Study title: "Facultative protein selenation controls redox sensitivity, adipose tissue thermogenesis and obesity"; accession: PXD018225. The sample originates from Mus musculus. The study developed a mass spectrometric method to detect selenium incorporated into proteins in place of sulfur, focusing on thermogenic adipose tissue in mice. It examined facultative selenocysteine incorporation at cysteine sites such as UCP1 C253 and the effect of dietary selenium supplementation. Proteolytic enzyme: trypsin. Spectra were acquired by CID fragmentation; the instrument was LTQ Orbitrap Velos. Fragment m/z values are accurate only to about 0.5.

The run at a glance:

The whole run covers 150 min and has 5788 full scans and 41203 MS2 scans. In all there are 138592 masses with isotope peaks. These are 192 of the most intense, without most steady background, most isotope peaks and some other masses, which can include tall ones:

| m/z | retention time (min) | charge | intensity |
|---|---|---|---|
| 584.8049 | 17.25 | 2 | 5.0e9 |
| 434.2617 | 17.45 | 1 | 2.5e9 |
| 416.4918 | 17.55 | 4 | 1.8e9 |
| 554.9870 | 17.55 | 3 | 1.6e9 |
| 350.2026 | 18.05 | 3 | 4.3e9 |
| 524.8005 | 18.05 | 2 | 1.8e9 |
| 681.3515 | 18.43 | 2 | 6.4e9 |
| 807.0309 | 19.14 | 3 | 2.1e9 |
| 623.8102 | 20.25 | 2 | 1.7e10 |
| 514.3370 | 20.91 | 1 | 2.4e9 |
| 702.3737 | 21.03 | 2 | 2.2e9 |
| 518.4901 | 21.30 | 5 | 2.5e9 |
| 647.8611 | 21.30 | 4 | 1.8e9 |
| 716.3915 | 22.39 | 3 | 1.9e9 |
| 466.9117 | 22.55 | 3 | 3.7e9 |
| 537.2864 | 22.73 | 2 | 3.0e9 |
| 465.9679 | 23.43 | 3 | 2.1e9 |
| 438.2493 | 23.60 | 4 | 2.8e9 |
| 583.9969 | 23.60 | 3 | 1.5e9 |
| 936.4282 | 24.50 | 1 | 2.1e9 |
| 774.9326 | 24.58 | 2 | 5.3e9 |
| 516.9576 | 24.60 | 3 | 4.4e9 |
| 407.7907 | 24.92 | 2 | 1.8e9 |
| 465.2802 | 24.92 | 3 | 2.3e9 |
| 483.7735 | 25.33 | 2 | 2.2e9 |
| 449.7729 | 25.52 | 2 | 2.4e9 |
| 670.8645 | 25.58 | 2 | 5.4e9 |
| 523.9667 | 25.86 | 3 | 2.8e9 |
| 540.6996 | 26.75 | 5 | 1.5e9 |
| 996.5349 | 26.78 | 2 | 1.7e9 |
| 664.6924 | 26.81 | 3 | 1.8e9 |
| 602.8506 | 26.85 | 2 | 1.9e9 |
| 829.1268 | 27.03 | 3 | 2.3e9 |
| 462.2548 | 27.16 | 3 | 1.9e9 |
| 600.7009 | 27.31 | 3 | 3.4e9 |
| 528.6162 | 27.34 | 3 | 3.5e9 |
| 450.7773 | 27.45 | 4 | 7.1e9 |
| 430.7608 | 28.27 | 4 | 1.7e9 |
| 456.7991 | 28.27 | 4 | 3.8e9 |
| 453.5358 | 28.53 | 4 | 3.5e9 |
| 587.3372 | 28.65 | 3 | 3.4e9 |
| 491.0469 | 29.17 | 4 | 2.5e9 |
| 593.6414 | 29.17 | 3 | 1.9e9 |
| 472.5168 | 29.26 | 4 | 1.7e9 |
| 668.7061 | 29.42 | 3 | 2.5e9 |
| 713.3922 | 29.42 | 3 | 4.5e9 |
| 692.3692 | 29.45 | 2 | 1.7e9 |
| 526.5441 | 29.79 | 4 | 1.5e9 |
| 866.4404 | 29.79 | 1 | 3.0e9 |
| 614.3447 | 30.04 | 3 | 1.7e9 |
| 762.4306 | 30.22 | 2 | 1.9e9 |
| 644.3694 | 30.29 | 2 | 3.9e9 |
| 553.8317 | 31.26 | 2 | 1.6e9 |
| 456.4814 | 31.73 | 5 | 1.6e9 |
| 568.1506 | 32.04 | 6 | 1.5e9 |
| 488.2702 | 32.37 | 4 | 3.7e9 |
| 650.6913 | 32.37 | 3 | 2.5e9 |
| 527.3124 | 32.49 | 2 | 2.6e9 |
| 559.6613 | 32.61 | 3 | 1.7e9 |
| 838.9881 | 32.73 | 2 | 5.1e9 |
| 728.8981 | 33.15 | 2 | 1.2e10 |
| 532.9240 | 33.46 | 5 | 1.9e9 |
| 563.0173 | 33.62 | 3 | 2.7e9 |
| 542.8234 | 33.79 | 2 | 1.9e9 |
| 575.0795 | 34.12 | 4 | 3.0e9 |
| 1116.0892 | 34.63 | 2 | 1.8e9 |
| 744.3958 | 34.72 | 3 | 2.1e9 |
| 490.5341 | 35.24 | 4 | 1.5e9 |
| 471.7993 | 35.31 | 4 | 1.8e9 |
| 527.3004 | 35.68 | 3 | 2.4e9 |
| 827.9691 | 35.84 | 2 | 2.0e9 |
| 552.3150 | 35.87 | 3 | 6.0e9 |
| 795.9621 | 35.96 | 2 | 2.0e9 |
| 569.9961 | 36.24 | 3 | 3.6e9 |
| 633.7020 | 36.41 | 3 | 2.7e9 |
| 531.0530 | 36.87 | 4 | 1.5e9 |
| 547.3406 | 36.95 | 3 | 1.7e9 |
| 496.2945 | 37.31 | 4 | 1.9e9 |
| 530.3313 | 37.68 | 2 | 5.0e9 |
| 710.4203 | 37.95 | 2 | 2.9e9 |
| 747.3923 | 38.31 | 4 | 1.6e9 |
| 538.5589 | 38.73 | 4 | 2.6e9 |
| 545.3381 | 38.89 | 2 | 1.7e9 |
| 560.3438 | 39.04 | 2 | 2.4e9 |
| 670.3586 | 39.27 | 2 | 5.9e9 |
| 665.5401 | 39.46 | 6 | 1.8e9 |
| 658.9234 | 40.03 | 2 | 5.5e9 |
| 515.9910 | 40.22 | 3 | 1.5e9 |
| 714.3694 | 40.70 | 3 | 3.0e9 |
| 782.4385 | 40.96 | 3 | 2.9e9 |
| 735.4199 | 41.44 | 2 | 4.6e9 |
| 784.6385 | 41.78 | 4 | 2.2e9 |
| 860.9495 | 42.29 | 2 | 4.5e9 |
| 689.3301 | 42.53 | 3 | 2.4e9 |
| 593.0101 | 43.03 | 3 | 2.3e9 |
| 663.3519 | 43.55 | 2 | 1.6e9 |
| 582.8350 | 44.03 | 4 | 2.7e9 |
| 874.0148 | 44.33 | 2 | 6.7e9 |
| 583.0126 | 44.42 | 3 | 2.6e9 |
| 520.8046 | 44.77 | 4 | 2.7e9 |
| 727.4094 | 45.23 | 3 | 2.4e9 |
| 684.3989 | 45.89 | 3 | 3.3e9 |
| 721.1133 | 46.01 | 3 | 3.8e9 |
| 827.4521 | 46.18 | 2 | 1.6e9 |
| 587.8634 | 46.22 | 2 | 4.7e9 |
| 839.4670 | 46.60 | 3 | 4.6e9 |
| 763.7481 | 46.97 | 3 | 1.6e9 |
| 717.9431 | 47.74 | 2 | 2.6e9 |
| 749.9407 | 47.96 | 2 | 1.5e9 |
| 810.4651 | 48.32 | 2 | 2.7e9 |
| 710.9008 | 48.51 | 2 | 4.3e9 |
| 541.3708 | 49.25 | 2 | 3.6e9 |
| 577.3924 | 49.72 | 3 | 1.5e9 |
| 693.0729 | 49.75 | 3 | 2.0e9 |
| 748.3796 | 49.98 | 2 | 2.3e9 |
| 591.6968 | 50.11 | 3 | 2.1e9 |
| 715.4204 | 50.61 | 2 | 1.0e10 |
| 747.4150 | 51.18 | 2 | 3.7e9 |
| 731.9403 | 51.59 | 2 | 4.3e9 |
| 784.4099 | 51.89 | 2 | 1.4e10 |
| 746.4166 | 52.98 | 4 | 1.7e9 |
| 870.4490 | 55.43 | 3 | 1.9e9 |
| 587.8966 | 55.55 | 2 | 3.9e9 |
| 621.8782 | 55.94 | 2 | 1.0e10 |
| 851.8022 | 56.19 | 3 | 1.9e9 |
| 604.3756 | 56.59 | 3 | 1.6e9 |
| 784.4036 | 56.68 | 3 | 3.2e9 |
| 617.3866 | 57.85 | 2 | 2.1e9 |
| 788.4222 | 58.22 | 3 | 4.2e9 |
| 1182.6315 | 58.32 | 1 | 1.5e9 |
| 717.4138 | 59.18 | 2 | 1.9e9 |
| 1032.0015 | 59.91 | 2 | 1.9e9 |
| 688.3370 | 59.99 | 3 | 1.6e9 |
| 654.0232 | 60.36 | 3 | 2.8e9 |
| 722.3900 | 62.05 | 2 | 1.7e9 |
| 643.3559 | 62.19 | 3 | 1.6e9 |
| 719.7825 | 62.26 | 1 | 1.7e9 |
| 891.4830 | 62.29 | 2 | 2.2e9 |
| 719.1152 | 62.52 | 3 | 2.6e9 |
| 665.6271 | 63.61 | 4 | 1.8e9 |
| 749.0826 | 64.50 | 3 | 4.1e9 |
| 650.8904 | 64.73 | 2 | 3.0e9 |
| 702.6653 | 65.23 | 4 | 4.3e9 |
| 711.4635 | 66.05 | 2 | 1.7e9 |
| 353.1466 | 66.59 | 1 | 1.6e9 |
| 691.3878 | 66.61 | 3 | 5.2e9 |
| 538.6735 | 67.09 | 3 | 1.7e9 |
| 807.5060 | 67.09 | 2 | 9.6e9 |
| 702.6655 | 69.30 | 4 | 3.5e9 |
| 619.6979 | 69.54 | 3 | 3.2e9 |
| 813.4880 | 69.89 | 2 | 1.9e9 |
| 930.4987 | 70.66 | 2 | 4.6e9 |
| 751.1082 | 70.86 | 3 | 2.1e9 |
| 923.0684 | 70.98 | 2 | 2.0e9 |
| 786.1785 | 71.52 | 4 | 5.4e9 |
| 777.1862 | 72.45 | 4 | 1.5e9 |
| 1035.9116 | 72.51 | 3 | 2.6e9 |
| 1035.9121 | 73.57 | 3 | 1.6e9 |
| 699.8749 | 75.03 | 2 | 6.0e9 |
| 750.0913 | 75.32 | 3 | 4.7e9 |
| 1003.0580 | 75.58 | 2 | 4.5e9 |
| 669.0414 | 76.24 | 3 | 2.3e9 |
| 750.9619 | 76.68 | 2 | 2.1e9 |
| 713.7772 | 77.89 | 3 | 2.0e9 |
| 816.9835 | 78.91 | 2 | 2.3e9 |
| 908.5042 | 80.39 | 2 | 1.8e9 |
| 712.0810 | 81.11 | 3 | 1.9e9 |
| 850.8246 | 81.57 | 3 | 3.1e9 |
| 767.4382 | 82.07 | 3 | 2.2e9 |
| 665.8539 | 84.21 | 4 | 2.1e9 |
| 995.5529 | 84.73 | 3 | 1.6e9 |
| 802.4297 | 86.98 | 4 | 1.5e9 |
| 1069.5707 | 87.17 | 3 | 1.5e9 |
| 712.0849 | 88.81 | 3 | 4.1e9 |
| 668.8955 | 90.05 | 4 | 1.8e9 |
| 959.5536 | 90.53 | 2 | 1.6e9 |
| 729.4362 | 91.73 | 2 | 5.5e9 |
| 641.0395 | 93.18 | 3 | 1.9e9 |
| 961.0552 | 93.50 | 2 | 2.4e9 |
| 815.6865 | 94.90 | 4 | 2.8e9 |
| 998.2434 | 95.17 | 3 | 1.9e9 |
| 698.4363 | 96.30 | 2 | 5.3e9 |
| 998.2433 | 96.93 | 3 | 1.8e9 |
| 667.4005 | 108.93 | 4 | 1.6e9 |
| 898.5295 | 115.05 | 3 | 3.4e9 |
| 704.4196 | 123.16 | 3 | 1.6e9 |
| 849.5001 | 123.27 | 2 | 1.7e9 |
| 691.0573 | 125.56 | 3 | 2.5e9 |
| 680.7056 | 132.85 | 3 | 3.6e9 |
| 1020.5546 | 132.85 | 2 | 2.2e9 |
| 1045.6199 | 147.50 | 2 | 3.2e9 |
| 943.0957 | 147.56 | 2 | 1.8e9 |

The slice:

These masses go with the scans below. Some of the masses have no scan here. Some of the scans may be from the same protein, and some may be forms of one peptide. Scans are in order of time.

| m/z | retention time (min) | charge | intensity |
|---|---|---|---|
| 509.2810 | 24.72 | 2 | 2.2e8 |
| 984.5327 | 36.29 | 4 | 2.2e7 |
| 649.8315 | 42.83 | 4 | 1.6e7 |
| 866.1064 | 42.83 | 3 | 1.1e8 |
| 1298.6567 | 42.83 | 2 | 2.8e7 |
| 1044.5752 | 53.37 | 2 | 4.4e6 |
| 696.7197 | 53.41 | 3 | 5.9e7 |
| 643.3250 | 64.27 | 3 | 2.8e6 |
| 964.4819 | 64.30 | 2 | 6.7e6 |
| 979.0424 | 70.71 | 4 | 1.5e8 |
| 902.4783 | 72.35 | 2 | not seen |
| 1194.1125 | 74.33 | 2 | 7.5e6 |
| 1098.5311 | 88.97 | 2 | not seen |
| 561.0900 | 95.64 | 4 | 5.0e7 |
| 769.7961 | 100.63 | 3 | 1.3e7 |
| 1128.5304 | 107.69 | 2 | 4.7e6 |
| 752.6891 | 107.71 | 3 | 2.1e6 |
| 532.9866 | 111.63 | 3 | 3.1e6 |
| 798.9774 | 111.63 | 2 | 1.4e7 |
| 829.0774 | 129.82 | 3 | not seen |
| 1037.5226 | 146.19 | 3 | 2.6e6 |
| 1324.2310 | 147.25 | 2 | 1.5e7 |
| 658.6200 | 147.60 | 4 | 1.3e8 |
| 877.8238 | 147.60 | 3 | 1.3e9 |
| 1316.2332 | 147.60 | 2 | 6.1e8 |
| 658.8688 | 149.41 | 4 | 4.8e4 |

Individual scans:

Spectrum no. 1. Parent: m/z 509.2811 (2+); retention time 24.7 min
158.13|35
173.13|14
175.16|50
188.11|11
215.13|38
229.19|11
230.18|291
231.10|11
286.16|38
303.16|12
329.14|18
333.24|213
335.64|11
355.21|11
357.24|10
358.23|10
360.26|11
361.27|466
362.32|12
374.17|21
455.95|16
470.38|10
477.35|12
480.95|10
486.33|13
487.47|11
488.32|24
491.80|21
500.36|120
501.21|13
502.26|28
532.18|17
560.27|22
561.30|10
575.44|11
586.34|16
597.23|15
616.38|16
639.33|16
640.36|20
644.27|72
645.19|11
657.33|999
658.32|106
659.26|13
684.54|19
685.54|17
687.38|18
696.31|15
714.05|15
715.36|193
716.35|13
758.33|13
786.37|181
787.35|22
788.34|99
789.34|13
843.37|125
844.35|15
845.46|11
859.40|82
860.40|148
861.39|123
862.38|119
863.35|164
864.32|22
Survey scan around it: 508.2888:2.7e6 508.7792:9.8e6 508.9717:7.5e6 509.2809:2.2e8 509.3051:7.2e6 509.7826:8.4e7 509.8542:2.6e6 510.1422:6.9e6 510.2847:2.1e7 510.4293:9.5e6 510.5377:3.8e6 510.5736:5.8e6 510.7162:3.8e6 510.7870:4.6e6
Best match: [+229.1629]-MPWAAGR
Certainty: almost certain, 99%
Source protein: Sigma non-opioid intracellular receptor 1 (Sigmar1, O55242)
Peak annotations: 158.13 is y1-NH3 | 175.16 is y1 | 215.13 is y2-NH3 | 286.16 is y3-NH3 | 333.24 is a1 | 361.27 is b1 | 362.32 is b1 13C | 374.17 is y4 | 500.36 is precursor-H2O(2+) | 560.27 is y5 | 561.30 is y5 13C | 640.36 is y6-NH3 | 644.27 is b3 | 645.19 is b3 13C | 657.33 is y6 | 658.32 is y6 13C | 715.36 is b4 | 716.35 is b4 13C | 786.37 is b5 | 787.35 is b5 13C | 843.37 is b6 | 844.35 is b6 13C

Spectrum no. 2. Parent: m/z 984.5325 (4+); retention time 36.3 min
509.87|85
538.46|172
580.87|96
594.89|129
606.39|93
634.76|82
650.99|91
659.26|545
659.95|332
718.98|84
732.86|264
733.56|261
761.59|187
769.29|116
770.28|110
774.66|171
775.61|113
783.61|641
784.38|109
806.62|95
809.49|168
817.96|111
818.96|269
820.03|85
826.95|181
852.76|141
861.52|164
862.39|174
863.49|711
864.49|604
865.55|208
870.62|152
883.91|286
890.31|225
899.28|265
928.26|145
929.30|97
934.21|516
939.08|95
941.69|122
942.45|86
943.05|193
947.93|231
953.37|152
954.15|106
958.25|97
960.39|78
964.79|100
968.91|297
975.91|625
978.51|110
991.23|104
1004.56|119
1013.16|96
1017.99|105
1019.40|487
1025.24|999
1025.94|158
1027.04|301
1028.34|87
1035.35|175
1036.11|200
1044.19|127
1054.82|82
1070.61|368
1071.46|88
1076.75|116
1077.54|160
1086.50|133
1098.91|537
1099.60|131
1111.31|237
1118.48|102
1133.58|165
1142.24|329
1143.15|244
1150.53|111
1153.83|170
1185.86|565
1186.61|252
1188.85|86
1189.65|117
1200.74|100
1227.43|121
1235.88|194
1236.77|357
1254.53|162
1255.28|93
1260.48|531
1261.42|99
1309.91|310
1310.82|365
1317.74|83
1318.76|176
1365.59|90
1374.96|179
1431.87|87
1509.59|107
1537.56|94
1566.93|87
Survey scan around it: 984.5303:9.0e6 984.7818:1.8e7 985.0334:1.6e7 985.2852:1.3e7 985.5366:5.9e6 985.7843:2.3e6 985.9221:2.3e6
Best match: [+229.1629]-TK[+229.1629]SENGLEFTSSGSANTETTK[+229.1629]VN[+0.9840]GSLETK[+229.1629]
Certainty: highly likely, 95%
Source protein: Non-selective voltage-gated ion channel VDAC1 (Vdac1, Q60932)
Peak annotations: 509.87 is b5(2+) | 538.46 is b6(2+) | 594.89 is b7(2+) | 606.39 is y3 | 659.26 is b8(2+) | 783.61 is b10(2+) | 806.62 is y5 | 826.95 is b11(2+) | 863.49 is y6 | 870.62 is b12(2+) | 960.39 is y7-H2O | 978.51 is y7 | 991.23 is y14(2+) | 1025.24 is b23(3+) | 1027.04 is y15(2+) | 1035.35 is b16(2+) | 1077.54 is y8 | 1098.91 is y17(2+) | 1142.24 is y18(2+) | 1185.86 is y19(2+) | 1200.74 is b19(2+) | 1309.91 is y21(2+) | 1317.74 is b8

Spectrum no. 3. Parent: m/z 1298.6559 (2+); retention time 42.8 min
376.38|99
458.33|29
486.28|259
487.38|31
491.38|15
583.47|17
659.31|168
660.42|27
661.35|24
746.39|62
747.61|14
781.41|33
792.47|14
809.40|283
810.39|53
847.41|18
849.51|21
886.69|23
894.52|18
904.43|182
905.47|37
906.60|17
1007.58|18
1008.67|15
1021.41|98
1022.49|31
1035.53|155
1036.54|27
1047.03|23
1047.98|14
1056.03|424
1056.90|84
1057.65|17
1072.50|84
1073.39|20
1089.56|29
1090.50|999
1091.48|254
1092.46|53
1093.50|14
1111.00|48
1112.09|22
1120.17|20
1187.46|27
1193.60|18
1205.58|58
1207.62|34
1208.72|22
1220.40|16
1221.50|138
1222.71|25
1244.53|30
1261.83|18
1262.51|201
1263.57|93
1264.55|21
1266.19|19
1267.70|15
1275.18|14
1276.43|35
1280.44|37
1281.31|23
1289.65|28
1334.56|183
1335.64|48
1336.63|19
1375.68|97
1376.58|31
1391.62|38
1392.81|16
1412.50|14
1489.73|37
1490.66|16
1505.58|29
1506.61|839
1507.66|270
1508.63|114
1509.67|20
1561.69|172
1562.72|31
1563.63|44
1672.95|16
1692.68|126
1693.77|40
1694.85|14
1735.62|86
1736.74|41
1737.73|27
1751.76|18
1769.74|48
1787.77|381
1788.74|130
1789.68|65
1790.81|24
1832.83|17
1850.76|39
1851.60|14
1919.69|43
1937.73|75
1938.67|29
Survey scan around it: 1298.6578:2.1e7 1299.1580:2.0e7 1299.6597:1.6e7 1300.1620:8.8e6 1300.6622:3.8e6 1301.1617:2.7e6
Best match: [+229.1629]-QQPPEPEWIGDGEGTSPADK[+229.1629]
Certainty: almost certain, 99%
Source protein: ATP-binding cassette sub-family F member 1 (Abcf1, Q6P542)
Peak annotations: 376.38 is y1 | 458.33 is a2 | 486.28 is b2 | 487.38 is b2 13C | 659.31 is y4 | 660.42 is y4 13C | 746.39 is y5 | 809.40 is b5 | 810.39 is b5 13C | 847.41 is y6 | 904.43 is y7 | 905.47 is y7 13C | 1035.53 is b7 | 1036.54 is b7 13C | 1056.03 is y18(2+) | 1072.50 is y9-H2O | 1090.50 is y9 | 1091.48 is y9 13C | 1120.17 is y19(2+) | 1187.46 is y10-H2O | 1205.58 is y10 | 1221.50 is b8 | 1244.53 is y11-H2O | 1262.51 is y11 | 1263.57 is y11 13C | 1289.65 is precursor-H2O(2+) | 1334.56 is b9 | 1335.64 is b9 13C | 1375.68 is y12 | 1376.58 is y12 13C | 1391.62 is b10 | 1392.81 is b10 13C | 1489.73 is b11-NH3 | 1490.66 is b11-NH3 13C | 1506.61 is b11 | 1507.66 is b11 13C | 1561.69 is y13 | 1562.72 is y13 13C | 1563.63 is b12 | 1692.68 is b13 | 1693.77 is b13 13C | 1769.74 is y15-H2O | 1787.77 is y15 | 1788.74 is y15 13C | 1832.83 is b15-H2O | 1850.76 is b15 | 1851.60 is b15 13C | 1937.73 is b16 | 1938.67 is b16 13C

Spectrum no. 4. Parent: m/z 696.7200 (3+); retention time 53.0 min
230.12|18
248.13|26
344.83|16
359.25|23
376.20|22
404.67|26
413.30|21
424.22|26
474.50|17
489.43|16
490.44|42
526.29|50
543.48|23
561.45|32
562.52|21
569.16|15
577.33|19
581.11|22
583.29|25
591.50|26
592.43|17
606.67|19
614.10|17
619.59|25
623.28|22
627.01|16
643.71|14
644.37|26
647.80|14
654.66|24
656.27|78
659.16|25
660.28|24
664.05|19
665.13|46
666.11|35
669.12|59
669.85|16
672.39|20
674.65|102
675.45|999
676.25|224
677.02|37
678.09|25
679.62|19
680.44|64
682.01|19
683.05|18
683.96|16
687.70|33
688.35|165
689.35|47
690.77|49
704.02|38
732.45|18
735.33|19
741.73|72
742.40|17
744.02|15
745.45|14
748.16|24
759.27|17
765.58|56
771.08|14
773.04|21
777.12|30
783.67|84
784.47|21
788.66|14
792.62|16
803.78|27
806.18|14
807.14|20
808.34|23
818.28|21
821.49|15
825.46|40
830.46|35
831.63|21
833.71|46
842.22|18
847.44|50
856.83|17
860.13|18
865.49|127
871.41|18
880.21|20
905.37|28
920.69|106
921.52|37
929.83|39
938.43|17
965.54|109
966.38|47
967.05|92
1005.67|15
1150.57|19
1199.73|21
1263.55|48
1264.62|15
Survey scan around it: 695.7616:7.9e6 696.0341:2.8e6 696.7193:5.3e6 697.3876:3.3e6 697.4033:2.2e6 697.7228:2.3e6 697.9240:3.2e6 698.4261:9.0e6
Best match: [+229.1629]-EPPFM[+15.9949]FGVLHPNTK[+229.1629]
Certainty: almost certain, 99%
Source protein: Adipocyte plasma membrane-associated protein (Apmap, Q9D7N9)
Peak annotations: 376.20 is y1 | 526.29 is b7(2+) | 591.50 is y3 | 688.35 is y4 | 689.35 is y4 13C | 825.46 is y5 | 847.44 is b5 | 865.49 is y13(2+) | 920.69 is y6-H2O | 1263.55 is b9 | 1264.62 is b9 13C

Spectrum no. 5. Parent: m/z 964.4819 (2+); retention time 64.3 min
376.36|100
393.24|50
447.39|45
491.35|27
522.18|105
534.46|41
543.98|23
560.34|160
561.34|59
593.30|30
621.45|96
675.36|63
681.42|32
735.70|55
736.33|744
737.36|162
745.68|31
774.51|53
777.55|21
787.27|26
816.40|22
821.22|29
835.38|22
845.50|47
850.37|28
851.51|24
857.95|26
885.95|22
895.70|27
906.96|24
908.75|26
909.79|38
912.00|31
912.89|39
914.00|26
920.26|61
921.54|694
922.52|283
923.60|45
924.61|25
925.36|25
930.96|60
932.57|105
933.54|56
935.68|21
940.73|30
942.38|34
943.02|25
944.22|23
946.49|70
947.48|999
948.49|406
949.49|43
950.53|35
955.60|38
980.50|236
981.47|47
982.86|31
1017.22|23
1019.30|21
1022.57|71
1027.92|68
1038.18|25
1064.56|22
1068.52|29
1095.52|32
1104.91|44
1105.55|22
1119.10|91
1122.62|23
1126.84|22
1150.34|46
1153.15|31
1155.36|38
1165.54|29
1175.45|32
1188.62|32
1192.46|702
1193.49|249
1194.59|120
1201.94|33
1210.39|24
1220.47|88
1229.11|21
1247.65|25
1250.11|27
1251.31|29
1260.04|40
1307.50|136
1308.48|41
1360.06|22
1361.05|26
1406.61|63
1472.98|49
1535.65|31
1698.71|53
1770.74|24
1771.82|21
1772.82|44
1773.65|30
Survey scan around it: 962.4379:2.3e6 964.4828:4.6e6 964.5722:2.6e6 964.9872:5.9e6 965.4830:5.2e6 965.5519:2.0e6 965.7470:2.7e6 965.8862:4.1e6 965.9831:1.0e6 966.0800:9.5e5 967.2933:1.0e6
Best match: [+229.1629]-YQ[+0.9840]VDPDAC[+125.0477]FSAK[+229.1629]
Certainty: almost certain, 99%
Source protein: Non-selective voltage-gated ion channel VDAC1 (Vdac1, Q60932)
Peak annotations: 376.36 is y1 | 393.24 is b1 | 447.39 is y2 | 522.18 is b2 | 534.46 is y3 | 593.30 is a3 | 621.45 is b3 | 681.42 is y4 | 736.33 is b4 | 737.36 is b4 13C | 816.40 is b5-NH3 | 980.50 is y6 | 981.47 is y6 13C | 1019.30 is b7 | 1095.52 is y7 | 1192.46 is y8 | 1193.49 is y8 13C | 1247.65 is b8 | 1307.50 is y9 | 1308.48 is y9 13C | 1406.61 is y10

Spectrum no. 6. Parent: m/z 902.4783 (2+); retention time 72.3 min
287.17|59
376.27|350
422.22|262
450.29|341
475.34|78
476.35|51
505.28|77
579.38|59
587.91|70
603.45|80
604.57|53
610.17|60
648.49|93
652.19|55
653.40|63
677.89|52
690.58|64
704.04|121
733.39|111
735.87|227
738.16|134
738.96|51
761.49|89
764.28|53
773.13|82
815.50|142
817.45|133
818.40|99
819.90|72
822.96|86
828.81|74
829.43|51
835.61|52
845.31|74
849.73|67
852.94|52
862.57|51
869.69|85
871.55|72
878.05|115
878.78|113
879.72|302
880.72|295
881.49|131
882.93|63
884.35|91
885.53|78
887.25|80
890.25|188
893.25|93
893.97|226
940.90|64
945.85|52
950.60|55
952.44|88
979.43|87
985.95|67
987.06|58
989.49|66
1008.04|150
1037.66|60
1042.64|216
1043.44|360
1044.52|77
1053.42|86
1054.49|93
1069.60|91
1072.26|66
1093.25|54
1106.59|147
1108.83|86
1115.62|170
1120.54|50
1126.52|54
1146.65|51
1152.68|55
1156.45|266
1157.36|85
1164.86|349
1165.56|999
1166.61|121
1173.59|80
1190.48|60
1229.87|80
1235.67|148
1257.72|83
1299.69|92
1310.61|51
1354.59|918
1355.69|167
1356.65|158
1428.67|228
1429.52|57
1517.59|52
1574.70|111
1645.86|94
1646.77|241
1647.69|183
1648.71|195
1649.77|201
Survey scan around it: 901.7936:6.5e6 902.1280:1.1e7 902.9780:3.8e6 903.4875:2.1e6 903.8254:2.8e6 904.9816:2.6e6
Best match: [+229.1629]-GYPTIC[+125.0477]YFEK[+229.1629]
Certainty: almost certain, 99%
Source protein: Protein disulfide-isomerase A5 (Pdia5, Q921X9)
Peak annotations: 287.17 is b1 | 376.27 is y1 | 422.22 is a2 | 450.29 is b2 | 505.28 is y2 | 648.49 is b4 | 652.19 is y3 | 677.89 is y8(2+) | 733.39 is a5 | 761.49 is b5 | 815.50 is y4 | 893.25 is precursor-H2O(2+) | 989.49 is b6 | 1043.44 is y5 | 1044.52 is y5 13C | 1152.68 is b7 | 1156.45 is y6 | 1157.36 is y6 13C | 1257.72 is y7 | 1299.69 is b8 | 1354.59 is y8 | 1355.69 is y8 13C | 1428.67 is b9 | 1429.52 is b9 13C | 1517.59 is y9

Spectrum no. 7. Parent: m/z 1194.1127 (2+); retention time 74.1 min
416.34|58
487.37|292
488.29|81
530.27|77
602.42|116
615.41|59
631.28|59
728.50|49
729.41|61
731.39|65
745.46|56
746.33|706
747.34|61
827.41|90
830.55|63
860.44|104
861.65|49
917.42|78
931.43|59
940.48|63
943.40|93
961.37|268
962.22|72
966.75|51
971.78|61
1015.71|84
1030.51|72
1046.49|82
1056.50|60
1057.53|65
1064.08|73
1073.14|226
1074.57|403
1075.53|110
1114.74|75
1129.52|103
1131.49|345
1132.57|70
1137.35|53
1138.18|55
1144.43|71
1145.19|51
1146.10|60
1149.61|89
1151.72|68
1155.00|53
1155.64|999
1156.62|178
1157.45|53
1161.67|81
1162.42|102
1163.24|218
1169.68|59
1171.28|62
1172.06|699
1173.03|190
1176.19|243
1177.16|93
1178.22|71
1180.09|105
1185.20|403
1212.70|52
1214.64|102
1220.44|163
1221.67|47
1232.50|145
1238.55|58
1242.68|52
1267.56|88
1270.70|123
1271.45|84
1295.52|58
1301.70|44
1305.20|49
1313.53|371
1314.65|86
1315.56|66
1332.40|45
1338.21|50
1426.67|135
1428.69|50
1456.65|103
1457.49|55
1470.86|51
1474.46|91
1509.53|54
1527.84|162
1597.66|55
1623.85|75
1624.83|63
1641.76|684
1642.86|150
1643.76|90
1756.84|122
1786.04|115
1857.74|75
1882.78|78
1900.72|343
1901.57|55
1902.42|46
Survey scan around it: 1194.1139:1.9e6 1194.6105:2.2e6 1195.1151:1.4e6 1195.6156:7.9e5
Best match: [+229.1629]-WNTDNTLGTE[-18.0106]ITVEDQLAR
Certainty: about even, 40%
Other contenders: [+229.1629]-WNTDNTLGTEIT[-18.0106]VEDQLAR (less likely, 35%); [+229.1629]-WNTDNTLGT[-18.0106]EITVEDQLAR (less likely, 15%); something unlisted (less likely, 10%)
Same sequence; the site is what is uncertain.
Source protein: Non-selective voltage-gated ion channel VDAC1 (Vdac1, Q60932)
Peak annotations, assuming the first: 416.34 is b1 | 487.37 is y4 | 488.29 is y4 13C | 530.27 is b2 | 602.42 is y5 | 631.28 is b3 | 728.50 is b4-H2O | 729.41 is b4-NH3 | 731.39 is y6 | 746.33 is b4 | 747.34 is b4 13C | 830.55 is y7 | 860.44 is b5 | 931.43 is y8 | 943.40 is b6-H2O | 961.37 is b6 | 962.22 is b6 13C | 1046.49 is a7 | 1056.50 is b7-H2O | 1057.53 is b7-NH3 | 1074.57 is b7 | 1075.53 is b7 13C | 1131.49 is b8 | 1132.57 is b8 13C | 1155.64 is y10 | 1156.62 is y10 13C | 1185.20 is precursor-H2O(2+) | 1214.64 is b9-H2O | 1232.50 is b9 | 1238.55 is y11-H2O | 1295.52 is y12-H2O | 1313.53 is y12 | 1314.65 is y12 13C | 1426.67 is y13 | 1428.69 is a11 | 1456.65 is b11 | 1457.49 is b11 13C | 1527.84 is y14 | 1623.85 is y15-H2O | 1641.76 is y15 | 1642.86 is y15 13C | 1756.84 is y16 | 1786.04 is b14 | 1857.74 is y17 | 1882.78 is b15-H2O | 1900.72 is b15 | 1901.57 is b15 13C

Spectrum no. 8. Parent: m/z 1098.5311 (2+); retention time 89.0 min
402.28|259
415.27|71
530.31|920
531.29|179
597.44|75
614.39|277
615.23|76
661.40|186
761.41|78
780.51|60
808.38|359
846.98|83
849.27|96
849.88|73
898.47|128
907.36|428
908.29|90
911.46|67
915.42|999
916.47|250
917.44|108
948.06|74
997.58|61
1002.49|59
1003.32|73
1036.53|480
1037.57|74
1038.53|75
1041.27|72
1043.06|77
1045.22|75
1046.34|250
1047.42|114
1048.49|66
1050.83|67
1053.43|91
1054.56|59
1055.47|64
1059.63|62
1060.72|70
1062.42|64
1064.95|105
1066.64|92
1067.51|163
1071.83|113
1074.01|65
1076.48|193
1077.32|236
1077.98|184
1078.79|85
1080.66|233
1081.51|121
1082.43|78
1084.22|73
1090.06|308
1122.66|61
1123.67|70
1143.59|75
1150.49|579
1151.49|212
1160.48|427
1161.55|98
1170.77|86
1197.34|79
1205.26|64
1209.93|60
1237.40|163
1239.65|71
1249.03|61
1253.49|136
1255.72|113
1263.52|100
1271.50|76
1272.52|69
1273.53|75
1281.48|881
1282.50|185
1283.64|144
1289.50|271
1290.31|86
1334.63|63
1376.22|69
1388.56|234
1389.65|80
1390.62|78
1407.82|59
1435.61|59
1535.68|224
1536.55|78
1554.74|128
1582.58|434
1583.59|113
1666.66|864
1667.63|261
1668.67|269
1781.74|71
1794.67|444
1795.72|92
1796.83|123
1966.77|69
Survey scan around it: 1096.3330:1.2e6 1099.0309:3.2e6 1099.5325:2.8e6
Best match: [+229.1629]-GGADMFVENMPGFPDNIR
Certainty: almost certain, 99%
Source protein: Adipocyte plasma membrane-associated protein (Apmap, Q9D7N9)
Peak annotations: 402.28 is y3 | 415.27 is b3 | 530.31 is b4 | 531.29 is b4 13C | 614.39 is y5 | 615.23 is y5 13C | 661.40 is b5 | 761.41 is y6 | 808.38 is b6 | 898.47 is y8-NH3 | 907.36 is b7 | 908.29 is b7 13C | 915.42 is y8 | 916.47 is y8 13C | 1036.53 is b8 | 1037.57 is b8 13C | 1046.34 is y9 | 1047.42 is y9 13C | 1150.49 is b9 | 1151.49 is b9 13C | 1160.48 is y10 | 1161.55 is y10 13C | 1253.49 is a10 | 1263.52 is b10-H2O | 1271.50 is y11-H2O | 1281.48 is b10 | 1282.50 is b10 13C | 1289.50 is y11 | 1290.31 is y11 13C | 1388.56 is y12 | 1389.65 is y12 13C | 1435.61 is b12 | 1535.68 is y13 | 1536.55 is y13 13C | 1582.58 is b13 | 1583.59 is b13 13C | 1666.66 is y14 | 1667.63 is y14 13C | 1781.74 is y15 | 1794.67 is b15 | 1795.72 is b15 13C

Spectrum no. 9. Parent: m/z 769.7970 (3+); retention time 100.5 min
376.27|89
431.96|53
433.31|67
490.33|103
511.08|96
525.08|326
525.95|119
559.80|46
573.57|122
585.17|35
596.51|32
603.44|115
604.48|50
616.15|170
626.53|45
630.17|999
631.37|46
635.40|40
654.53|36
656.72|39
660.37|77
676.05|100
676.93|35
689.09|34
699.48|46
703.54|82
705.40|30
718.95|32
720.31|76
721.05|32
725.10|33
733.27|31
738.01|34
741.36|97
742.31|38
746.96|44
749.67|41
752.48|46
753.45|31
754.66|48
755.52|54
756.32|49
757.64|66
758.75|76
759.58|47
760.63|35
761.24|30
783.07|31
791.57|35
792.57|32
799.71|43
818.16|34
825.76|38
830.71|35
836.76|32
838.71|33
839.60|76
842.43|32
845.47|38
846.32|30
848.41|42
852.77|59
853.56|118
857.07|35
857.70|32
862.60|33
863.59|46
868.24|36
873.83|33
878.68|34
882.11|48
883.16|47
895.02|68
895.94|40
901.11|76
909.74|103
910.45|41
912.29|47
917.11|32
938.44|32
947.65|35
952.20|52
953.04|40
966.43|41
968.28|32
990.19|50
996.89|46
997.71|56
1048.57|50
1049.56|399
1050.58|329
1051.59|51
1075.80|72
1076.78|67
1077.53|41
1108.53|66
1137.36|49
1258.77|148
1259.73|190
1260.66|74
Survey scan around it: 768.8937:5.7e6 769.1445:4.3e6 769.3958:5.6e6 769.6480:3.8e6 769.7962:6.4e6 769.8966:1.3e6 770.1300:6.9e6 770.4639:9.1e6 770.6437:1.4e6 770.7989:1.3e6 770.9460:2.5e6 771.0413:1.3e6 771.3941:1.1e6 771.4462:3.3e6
Best match: [+229.1629]-FK[+229.1629]QWPIPWYLNK[+229.1629]
Certainty: almost certain, 99%
Source protein: Large ribosomal subunit protein uL29m (Mrpl47, Q8K2Y7)
Peak annotations: 376.27 is y1 | 490.33 is y2 | 525.08 is b4(2+) or y6(2+) | 573.57 is b5(2+) or y7-NH3(2+) | 603.44 is y3 | 604.48 is y3 13C | 630.17 is b6(2+) or y8(2+) | 862.60 is b3 | 909.74 is b10(2+) | 1048.57 is b4 | 1049.56 is y6 | 1050.58 is y6 13C | 1258.77 is b6 | 1259.73 is y8 | 1260.66 is y8 13C

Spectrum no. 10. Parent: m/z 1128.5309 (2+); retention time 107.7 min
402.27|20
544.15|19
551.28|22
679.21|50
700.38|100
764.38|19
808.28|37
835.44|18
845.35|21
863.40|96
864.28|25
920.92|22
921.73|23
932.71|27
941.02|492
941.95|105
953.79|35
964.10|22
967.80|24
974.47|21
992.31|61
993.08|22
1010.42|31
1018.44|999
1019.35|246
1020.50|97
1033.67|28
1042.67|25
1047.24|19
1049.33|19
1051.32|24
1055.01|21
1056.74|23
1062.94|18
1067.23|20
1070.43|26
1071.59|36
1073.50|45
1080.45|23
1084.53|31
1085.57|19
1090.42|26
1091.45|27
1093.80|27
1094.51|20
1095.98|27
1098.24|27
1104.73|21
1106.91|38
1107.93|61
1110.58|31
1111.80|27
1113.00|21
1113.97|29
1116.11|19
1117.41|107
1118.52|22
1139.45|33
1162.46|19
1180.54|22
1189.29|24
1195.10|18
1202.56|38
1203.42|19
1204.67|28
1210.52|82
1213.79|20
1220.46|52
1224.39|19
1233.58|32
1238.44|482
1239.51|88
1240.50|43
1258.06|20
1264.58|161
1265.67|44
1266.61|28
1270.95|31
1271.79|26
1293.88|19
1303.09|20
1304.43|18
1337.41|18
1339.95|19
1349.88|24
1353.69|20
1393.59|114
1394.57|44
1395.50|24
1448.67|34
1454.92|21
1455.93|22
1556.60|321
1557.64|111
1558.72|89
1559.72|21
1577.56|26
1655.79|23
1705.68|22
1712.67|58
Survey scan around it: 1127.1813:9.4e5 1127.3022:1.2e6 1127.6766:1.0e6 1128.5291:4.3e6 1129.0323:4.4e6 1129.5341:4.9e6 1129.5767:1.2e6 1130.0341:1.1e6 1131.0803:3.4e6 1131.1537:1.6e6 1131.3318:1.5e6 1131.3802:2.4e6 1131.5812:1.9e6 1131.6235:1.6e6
Best match: FC[+125.0477]PAGVYEFVPLEQGDGFR
Certainty: almost certain, 99%
Source protein: Electron transfer flavoprotein-ubiquinone oxidoreductase, mitochondrial (Etfdh, Q921G7)
Peak annotations: 544.15 is b4 | 551.28 is y5 | 679.21 is y6 | 700.38 is b6 | 808.28 is y7 | 845.35 is b7-H2O | 863.40 is b7 | 864.28 is b7 13C | 941.02 is y17(2+) | 992.31 is b8 | 1018.44 is y9 | 1019.35 is y9 13C | 1055.01 is y18(2+) | 1117.41 is y10 | 1118.52 is y10 13C | 1139.45 is b9 | 1210.52 is a10 | 1220.46 is b10-H2O | 1238.44 is b10 | 1239.51 is b10 13C | 1264.58 is y11 | 1265.67 is y11 13C | 1393.59 is y12 | 1394.57 is y12 13C | 1448.67 is b12 | 1556.60 is y13 | 1557.64 is y13 13C | 1577.56 is b13 | 1655.79 is y14 | 1705.68 is b14 | 1712.67 is y15

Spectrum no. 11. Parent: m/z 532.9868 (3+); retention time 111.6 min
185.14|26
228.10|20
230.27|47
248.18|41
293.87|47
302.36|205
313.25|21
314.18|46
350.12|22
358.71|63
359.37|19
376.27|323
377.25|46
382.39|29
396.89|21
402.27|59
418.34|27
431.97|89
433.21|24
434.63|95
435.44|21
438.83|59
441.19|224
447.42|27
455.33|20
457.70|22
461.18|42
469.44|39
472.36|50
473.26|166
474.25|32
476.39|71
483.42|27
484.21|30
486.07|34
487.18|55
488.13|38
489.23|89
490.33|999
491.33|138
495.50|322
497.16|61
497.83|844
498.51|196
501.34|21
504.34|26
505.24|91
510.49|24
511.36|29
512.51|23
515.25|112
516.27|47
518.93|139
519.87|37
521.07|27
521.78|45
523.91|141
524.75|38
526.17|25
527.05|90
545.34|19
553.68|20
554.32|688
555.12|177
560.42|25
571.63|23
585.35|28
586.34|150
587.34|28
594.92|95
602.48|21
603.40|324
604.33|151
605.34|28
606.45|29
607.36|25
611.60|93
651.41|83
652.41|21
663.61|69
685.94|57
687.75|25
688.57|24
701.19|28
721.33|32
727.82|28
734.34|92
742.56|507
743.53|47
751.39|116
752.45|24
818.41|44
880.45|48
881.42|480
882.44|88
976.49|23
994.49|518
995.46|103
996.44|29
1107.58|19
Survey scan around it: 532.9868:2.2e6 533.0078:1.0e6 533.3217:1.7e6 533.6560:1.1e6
Best match: [+229.1629]-FLDEFLLNK[+229.1629]
Certainty: almost certain, 99%
Source protein: Unconventional myosin-IXb (Myo9b, Q9QY06)
Peak annotations: 302.36 is y3(2+) | 376.27 is y1 | 441.19 is b5(2+) | 473.26 is y2-NH3 or b2-NH3 | 489.23 is b6-H2O(2+) or b6-NH3(2+) | 490.33 is y2 or b2 | 497.83 is b6(2+) | 527.05 is precursor-H2O(3+) | 554.32 is y7(2+) or b7(2+) | 585.35 is y3-H2O | 586.34 is y3-NH3 | 603.40 is y3 | 604.33 is y3 13C | 611.60 is b8(2+) | 734.34 is b4 | 881.42 is b5 | 882.44 is b5 13C | 976.49 is b6-H2O | 994.49 is b6 | 995.46 is b6 13C

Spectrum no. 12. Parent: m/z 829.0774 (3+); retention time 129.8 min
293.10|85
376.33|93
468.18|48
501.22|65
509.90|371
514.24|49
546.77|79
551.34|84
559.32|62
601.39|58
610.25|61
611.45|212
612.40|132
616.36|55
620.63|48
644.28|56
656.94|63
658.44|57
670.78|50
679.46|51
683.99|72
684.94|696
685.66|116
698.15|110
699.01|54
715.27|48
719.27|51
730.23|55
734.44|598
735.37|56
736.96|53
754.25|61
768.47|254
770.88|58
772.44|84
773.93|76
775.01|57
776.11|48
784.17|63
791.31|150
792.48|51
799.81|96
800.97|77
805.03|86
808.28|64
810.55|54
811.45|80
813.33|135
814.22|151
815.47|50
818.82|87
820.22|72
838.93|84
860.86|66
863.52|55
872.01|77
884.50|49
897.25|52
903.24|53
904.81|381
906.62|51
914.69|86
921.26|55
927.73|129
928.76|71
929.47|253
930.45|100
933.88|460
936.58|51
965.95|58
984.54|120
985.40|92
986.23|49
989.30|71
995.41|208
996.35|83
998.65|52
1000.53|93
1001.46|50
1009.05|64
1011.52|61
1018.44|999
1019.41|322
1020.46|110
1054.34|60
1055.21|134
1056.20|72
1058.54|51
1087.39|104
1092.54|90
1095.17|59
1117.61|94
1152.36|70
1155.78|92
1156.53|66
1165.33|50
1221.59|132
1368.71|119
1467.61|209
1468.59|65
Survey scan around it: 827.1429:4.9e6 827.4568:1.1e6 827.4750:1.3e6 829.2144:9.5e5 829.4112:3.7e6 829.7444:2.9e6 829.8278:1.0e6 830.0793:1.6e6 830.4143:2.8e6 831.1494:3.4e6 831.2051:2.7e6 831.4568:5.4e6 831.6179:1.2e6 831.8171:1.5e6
Against scan 10, this peptide measures about 229.16 Da heavier. Recurring here: scan 10's y5, y6, y7, y9, y10 and y18(2+). Moved by the same mass: scan 10's b6 to 929.47, b7 to 1092.54, b8 to 1221.59, b9 to 1368.71, b10 to 1467.61.
Best match: [+229.1629]-FC[+125.0477]PAGVYEFVPLEQGDGFR
Certainty: almost certain, 99%
Source protein: Electron transfer flavoprotein-ubiquinone oxidoreductase, mitochondrial (Etfdh, Q921G7)
Peak annotations: 509.90 is y9(2+) | 551.34 is y5 | 559.32 is y10(2+) | 611.45 is b8(2+) | 679.46 is y6 | 684.94 is b9(2+) | 734.44 is b10(2+) | 791.31 is y7-NH3 | 792.48 is y7-NH3 13C | 808.28 is y7 | 929.47 is b6 | 930.45 is b6 13C | 1018.44 is y9 | 1019.41 is y9 13C | 1055.21 is y18(2+) | 1092.54 is b7 | 1117.61 is y10 | 1221.59 is b8 | 1368.71 is b9 | 1467.61 is b10 | 1468.59 is b10 13C

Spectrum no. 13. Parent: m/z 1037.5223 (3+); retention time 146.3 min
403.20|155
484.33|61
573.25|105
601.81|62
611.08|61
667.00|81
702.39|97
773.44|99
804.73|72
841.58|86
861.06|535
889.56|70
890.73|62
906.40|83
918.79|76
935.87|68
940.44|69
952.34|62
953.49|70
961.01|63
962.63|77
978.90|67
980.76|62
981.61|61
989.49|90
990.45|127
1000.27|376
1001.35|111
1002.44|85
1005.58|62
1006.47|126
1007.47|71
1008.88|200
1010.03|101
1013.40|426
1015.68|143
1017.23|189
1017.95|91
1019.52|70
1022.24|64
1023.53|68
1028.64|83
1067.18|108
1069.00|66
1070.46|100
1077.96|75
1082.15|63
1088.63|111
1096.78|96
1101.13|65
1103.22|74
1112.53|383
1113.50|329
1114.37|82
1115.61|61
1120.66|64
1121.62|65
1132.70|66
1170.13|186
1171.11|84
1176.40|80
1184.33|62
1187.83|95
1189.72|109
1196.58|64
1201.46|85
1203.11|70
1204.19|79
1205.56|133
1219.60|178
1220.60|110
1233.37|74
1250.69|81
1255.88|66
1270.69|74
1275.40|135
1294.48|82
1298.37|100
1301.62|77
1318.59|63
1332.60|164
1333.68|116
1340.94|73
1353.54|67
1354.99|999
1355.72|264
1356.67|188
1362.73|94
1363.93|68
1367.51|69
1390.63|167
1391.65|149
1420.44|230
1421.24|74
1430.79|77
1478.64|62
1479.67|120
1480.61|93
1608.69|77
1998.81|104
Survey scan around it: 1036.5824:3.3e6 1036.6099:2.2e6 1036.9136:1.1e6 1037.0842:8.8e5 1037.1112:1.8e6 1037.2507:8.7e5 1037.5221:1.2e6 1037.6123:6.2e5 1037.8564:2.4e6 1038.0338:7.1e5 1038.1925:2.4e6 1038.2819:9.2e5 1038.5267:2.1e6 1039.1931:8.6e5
Best match: [+229.1629]-DTEMGQQSLLFQIDYPEIAEGIMPR
Certainty: almost certain, 99%
Source protein: Splicing factor 3A subunit 2 (Sf3a2, Q62203)
Peak annotations: 403.20 is y3 | 573.25 is y5 | 667.00 is b10(2+) | 702.39 is y6 | 773.44 is y7 | 861.06 is b13(2+) | 1000.27 is b15(2+) | 1019.52 is b7 | 1112.53 is y10 | 1113.50 is y10 13C | 1201.46 is b9-H2O | 1203.11 is y21(2+) | 1205.56 is b19(2+) | 1219.60 is b9 | 1220.60 is b9 13C | 1298.37 is b21(2+) | 1332.60 is b10 | 1333.68 is b10 13C | 1354.99 is b22(2+) | 1390.63 is y12 | 1391.65 is y12 13C | 1420.44 is b23(2+) | 1479.67 is b11 | 1480.61 is b11 13C | 1998.81 is b15

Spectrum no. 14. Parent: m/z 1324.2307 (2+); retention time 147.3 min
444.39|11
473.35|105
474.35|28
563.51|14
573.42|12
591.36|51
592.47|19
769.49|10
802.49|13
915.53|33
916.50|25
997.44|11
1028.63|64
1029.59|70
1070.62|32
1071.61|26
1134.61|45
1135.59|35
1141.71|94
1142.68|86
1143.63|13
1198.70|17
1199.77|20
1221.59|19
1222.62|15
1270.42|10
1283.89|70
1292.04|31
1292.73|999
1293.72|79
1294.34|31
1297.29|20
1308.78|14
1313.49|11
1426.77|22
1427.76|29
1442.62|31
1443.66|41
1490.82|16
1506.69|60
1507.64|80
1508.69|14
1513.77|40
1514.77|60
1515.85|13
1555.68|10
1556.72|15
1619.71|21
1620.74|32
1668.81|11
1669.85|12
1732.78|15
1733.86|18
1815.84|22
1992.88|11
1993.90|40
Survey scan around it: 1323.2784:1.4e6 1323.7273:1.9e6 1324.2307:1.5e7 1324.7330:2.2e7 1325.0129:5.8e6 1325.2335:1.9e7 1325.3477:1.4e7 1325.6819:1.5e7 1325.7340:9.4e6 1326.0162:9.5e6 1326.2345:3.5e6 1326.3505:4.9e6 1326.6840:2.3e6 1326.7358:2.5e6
Best match: [+229.1629]-LTFPGGLLIGC[+125.0477]SPGFM[+15.9949]NVPK[+229.1629]
Certainty: almost certain, 99%
Source protein: Electron transfer flavoprotein-ubiquinone oxidoreductase, mitochondrial (Etfdh, Q921G7)
Peak annotations: 473.35 is y2 | 474.35 is y2 13C | 591.36 is b3 | 592.47 is b3 13C | 802.49 is b6 | 915.53 is b7 | 916.50 is b7 13C | 1028.63 is b8 | 1134.61 is y8 | 1135.59 is y8 13C | 1141.71 is b9 | 1198.70 is b10 | 1221.59 is y9 | 1222.62 is y9 13C | 1426.77 is b11 | 1506.69 is y11 | 1513.77 is b12 | 1619.71 is y12

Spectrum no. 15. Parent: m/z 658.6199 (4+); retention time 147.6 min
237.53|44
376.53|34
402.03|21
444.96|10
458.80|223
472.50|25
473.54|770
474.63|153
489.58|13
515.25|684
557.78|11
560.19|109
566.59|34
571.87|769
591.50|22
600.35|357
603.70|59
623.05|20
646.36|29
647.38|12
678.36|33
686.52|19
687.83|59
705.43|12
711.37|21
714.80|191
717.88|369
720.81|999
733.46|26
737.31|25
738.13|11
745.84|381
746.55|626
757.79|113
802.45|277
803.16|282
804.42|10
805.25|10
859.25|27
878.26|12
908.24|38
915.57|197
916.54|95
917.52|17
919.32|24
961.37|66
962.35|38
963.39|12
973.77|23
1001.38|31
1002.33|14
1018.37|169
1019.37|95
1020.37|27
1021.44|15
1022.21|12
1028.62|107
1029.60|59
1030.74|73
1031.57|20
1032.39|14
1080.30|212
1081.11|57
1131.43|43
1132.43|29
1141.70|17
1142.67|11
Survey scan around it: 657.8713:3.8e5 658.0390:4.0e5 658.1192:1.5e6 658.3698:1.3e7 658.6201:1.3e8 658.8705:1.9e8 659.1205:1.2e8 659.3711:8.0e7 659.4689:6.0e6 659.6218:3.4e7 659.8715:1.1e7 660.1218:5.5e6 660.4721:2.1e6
Relative to scan 14, the neutral mass is about 16.00 Da lighter. Recurring here: that scan's b7, b8 and y2.
Best match: [+229.1629]-LTFPGGLLIGC[+125.0477]SPGFMNVPK[+229.1629]
Certainty: almost certain, 99%
Source protein: Electron transfer flavoprotein-ubiquinone oxidoreductase, mitochondrial (Etfdh, Q921G7)
Peak annotations: 473.54 is y2 | 474.63 is y2 13C | 560.19 is y8(2+) | 600.35 is b10(2+) | 745.84 is y11(2+) | 757.79 is b12(2+) | 802.45 is b6 or y12(2+) | 859.25 is y13(2+) | 908.24 is b15(2+) | 915.57 is b7 | 916.54 is b7 13C | 973.77 is b16(2+) | 1028.62 is b8 | 1029.60 is b8 13C | 1030.74 is b17(2+) | 1080.30 is b18(2+)

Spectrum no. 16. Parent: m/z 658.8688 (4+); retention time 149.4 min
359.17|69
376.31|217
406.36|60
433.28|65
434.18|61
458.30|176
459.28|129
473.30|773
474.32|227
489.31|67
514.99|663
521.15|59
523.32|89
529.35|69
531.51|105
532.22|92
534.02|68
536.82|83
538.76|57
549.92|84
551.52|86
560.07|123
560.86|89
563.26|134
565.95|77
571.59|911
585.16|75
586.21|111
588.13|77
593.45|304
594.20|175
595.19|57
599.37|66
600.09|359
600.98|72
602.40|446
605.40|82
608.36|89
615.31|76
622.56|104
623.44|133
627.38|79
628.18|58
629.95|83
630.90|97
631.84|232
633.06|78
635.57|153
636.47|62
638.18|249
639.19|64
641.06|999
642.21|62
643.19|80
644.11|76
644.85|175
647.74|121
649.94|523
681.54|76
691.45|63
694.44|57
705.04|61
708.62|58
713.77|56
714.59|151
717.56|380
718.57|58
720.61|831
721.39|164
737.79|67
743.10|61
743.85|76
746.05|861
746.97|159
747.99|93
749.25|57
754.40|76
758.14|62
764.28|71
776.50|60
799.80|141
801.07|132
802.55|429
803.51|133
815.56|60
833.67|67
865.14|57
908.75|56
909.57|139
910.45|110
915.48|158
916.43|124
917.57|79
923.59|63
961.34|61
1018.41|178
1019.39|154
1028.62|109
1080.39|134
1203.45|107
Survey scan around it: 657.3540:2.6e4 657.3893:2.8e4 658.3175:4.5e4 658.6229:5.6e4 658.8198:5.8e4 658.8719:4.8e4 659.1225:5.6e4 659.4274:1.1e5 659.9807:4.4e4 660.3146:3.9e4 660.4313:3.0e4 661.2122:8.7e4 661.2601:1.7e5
Best match: [+229.1629]-LTFPGGLLIGC[+125.0477]SPGFMNVPK[+229.1629] as its M+1 isotope
Certainty: more likely than not, 80%
Other contenders: something unlisted (less likely, 20%)
Source protein: Electron transfer flavoprotein-ubiquinone oxidoreductase, mitochondrial (Etfdh, Q921G7), if the peptide is right
Peak annotations: 376.31 is y1 | 473.30 is y2 | 474.32 is y2 13C | 514.99 is b8(2+) | 560.07 is y8(2+) | 571.59 is b9(2+) | 600.09 is b10(2+) | 717.56 is y10(2+) | 746.05 is y11(2+) | 802.55 is b6 or y12(2+) | 915.48 is b7 or y14(2+) | 1028.62 is b8 | 1080.39 is b18(2+)

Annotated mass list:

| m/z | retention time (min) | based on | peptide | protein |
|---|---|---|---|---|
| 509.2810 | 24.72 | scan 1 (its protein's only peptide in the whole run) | [+229.1629]-MPWAAGR | Sigmar1 (rests on one peptide) |
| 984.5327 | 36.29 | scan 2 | [+229.1629]-TK[+229.1629]SENGLEFTSSGSANTETTK[+229.1629]VN[+0.9840]GSLETK[+229.1629] | Vdac1 |
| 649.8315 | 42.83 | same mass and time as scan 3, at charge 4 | [+229.1629]-QQPPEPEWIGDGEGTSPADK[+229.1629] | Abcf1 |
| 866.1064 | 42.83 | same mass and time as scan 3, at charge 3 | [+229.1629]-QQPPEPEWIGDGEGTSPADK[+229.1629] | Abcf1 |
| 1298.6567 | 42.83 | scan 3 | [+229.1629]-QQPPEPEWIGDGEGTSPADK[+229.1629] | Abcf1 |
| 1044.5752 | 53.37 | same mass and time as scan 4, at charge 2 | [+229.1629]-EPPFM[+15.9949]FGVLHPNTK[+229.1629] | Apmap |
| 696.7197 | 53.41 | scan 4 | [+229.1629]-EPPFM[+15.9949]FGVLHPNTK[+229.1629] | Apmap |
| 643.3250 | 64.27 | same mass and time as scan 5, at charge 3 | [+229.1629]-YQ[+0.9840]VDPDAC[+125.0477]FSAK[+229.1629] | Vdac1 |
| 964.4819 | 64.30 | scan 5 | [+229.1629]-YQ[+0.9840]VDPDAC[+125.0477]FSAK[+229.1629] | Vdac1 |
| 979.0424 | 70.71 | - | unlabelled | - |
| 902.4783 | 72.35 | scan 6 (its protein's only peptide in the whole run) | [+229.1629]-GYPTIC[+125.0477]YFEK[+229.1629] | Pdia5 (rests on one peptide) |
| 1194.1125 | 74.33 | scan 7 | [+229.1629]-WNTDNTLGTE[-18.0106]ITVEDQLAR (site uncertain) | Vdac1 |
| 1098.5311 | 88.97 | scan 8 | [+229.1629]-GGADMFVENMPGFPDNIR | Apmap |
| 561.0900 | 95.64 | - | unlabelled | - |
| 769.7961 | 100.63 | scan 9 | [+229.1629]-FK[+229.1629]QWPIPWYLNK[+229.1629] | Mrpl47 |
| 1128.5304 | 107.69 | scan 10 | FC[+125.0477]PAGVYEFVPLEQGDGFR | Etfdh |
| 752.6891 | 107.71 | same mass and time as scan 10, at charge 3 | FC[+125.0477]PAGVYEFVPLEQGDGFR | Etfdh |
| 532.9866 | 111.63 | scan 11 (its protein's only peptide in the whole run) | [+229.1629]-FLDEFLLNK[+229.1629] | Myo9b (rests on one peptide) |
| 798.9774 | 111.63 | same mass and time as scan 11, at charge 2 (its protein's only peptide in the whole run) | [+229.1629]-FLDEFLLNK[+229.1629] | Myo9b (rests on one peptide) |
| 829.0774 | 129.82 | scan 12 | [+229.1629]-FC[+125.0477]PAGVYEFVPLEQGDGFR | Etfdh |
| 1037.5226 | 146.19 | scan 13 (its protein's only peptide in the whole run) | [+229.1629]-DTEMGQQSLLFQIDYPEIAEGIMPR | Sf3a2 (rests on one peptide) |
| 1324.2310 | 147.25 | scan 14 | [+229.1629]-LTFPGGLLIGC[+125.0477]SPGFM[+15.9949]NVPK[+229.1629] | Etfdh |
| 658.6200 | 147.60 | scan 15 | [+229.1629]-LTFPGGLLIGC[+125.0477]SPGFMNVPK[+229.1629] | Etfdh |
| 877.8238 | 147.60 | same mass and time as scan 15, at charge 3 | [+229.1629]-LTFPGGLLIGC[+125.0477]SPGFMNVPK[+229.1629] | Etfdh |
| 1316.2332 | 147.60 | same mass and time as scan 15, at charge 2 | [+229.1629]-LTFPGGLLIGC[+125.0477]SPGFMNVPK[+229.1629] | Etfdh |
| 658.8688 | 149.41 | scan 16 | [+229.1629]-LTFPGGLLIGC[+125.0477]SPGFMNVPK[+229.1629] as its M+1 isotope (uncertain) | Etfdh, if the peptide is right |

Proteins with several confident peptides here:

- Scans 2, 5 and 7: 3 peptides of Non-selective voltage-gated ion channel VDAC1 (Vdac1, Q60932). These scans cover residues 46-74, 88-106 and 238-249 of its 296 residues.
- Scans 4 and 8: 2 peptides of Adipocyte plasma membrane-associated protein (Apmap, Q9D7N9). These scans cover residues 73-86 and 291-308 of its 415 residues.
- Scans 10, 12, 14 and 15: 2 peptides of Electron transfer flavoprotein-ubiquinone oxidoreductase, mitochondrial (Etfdh, Q921G7). These scans cover residues 376-395 and 559-577 of its 616 residues. Scan 16 may belong here too.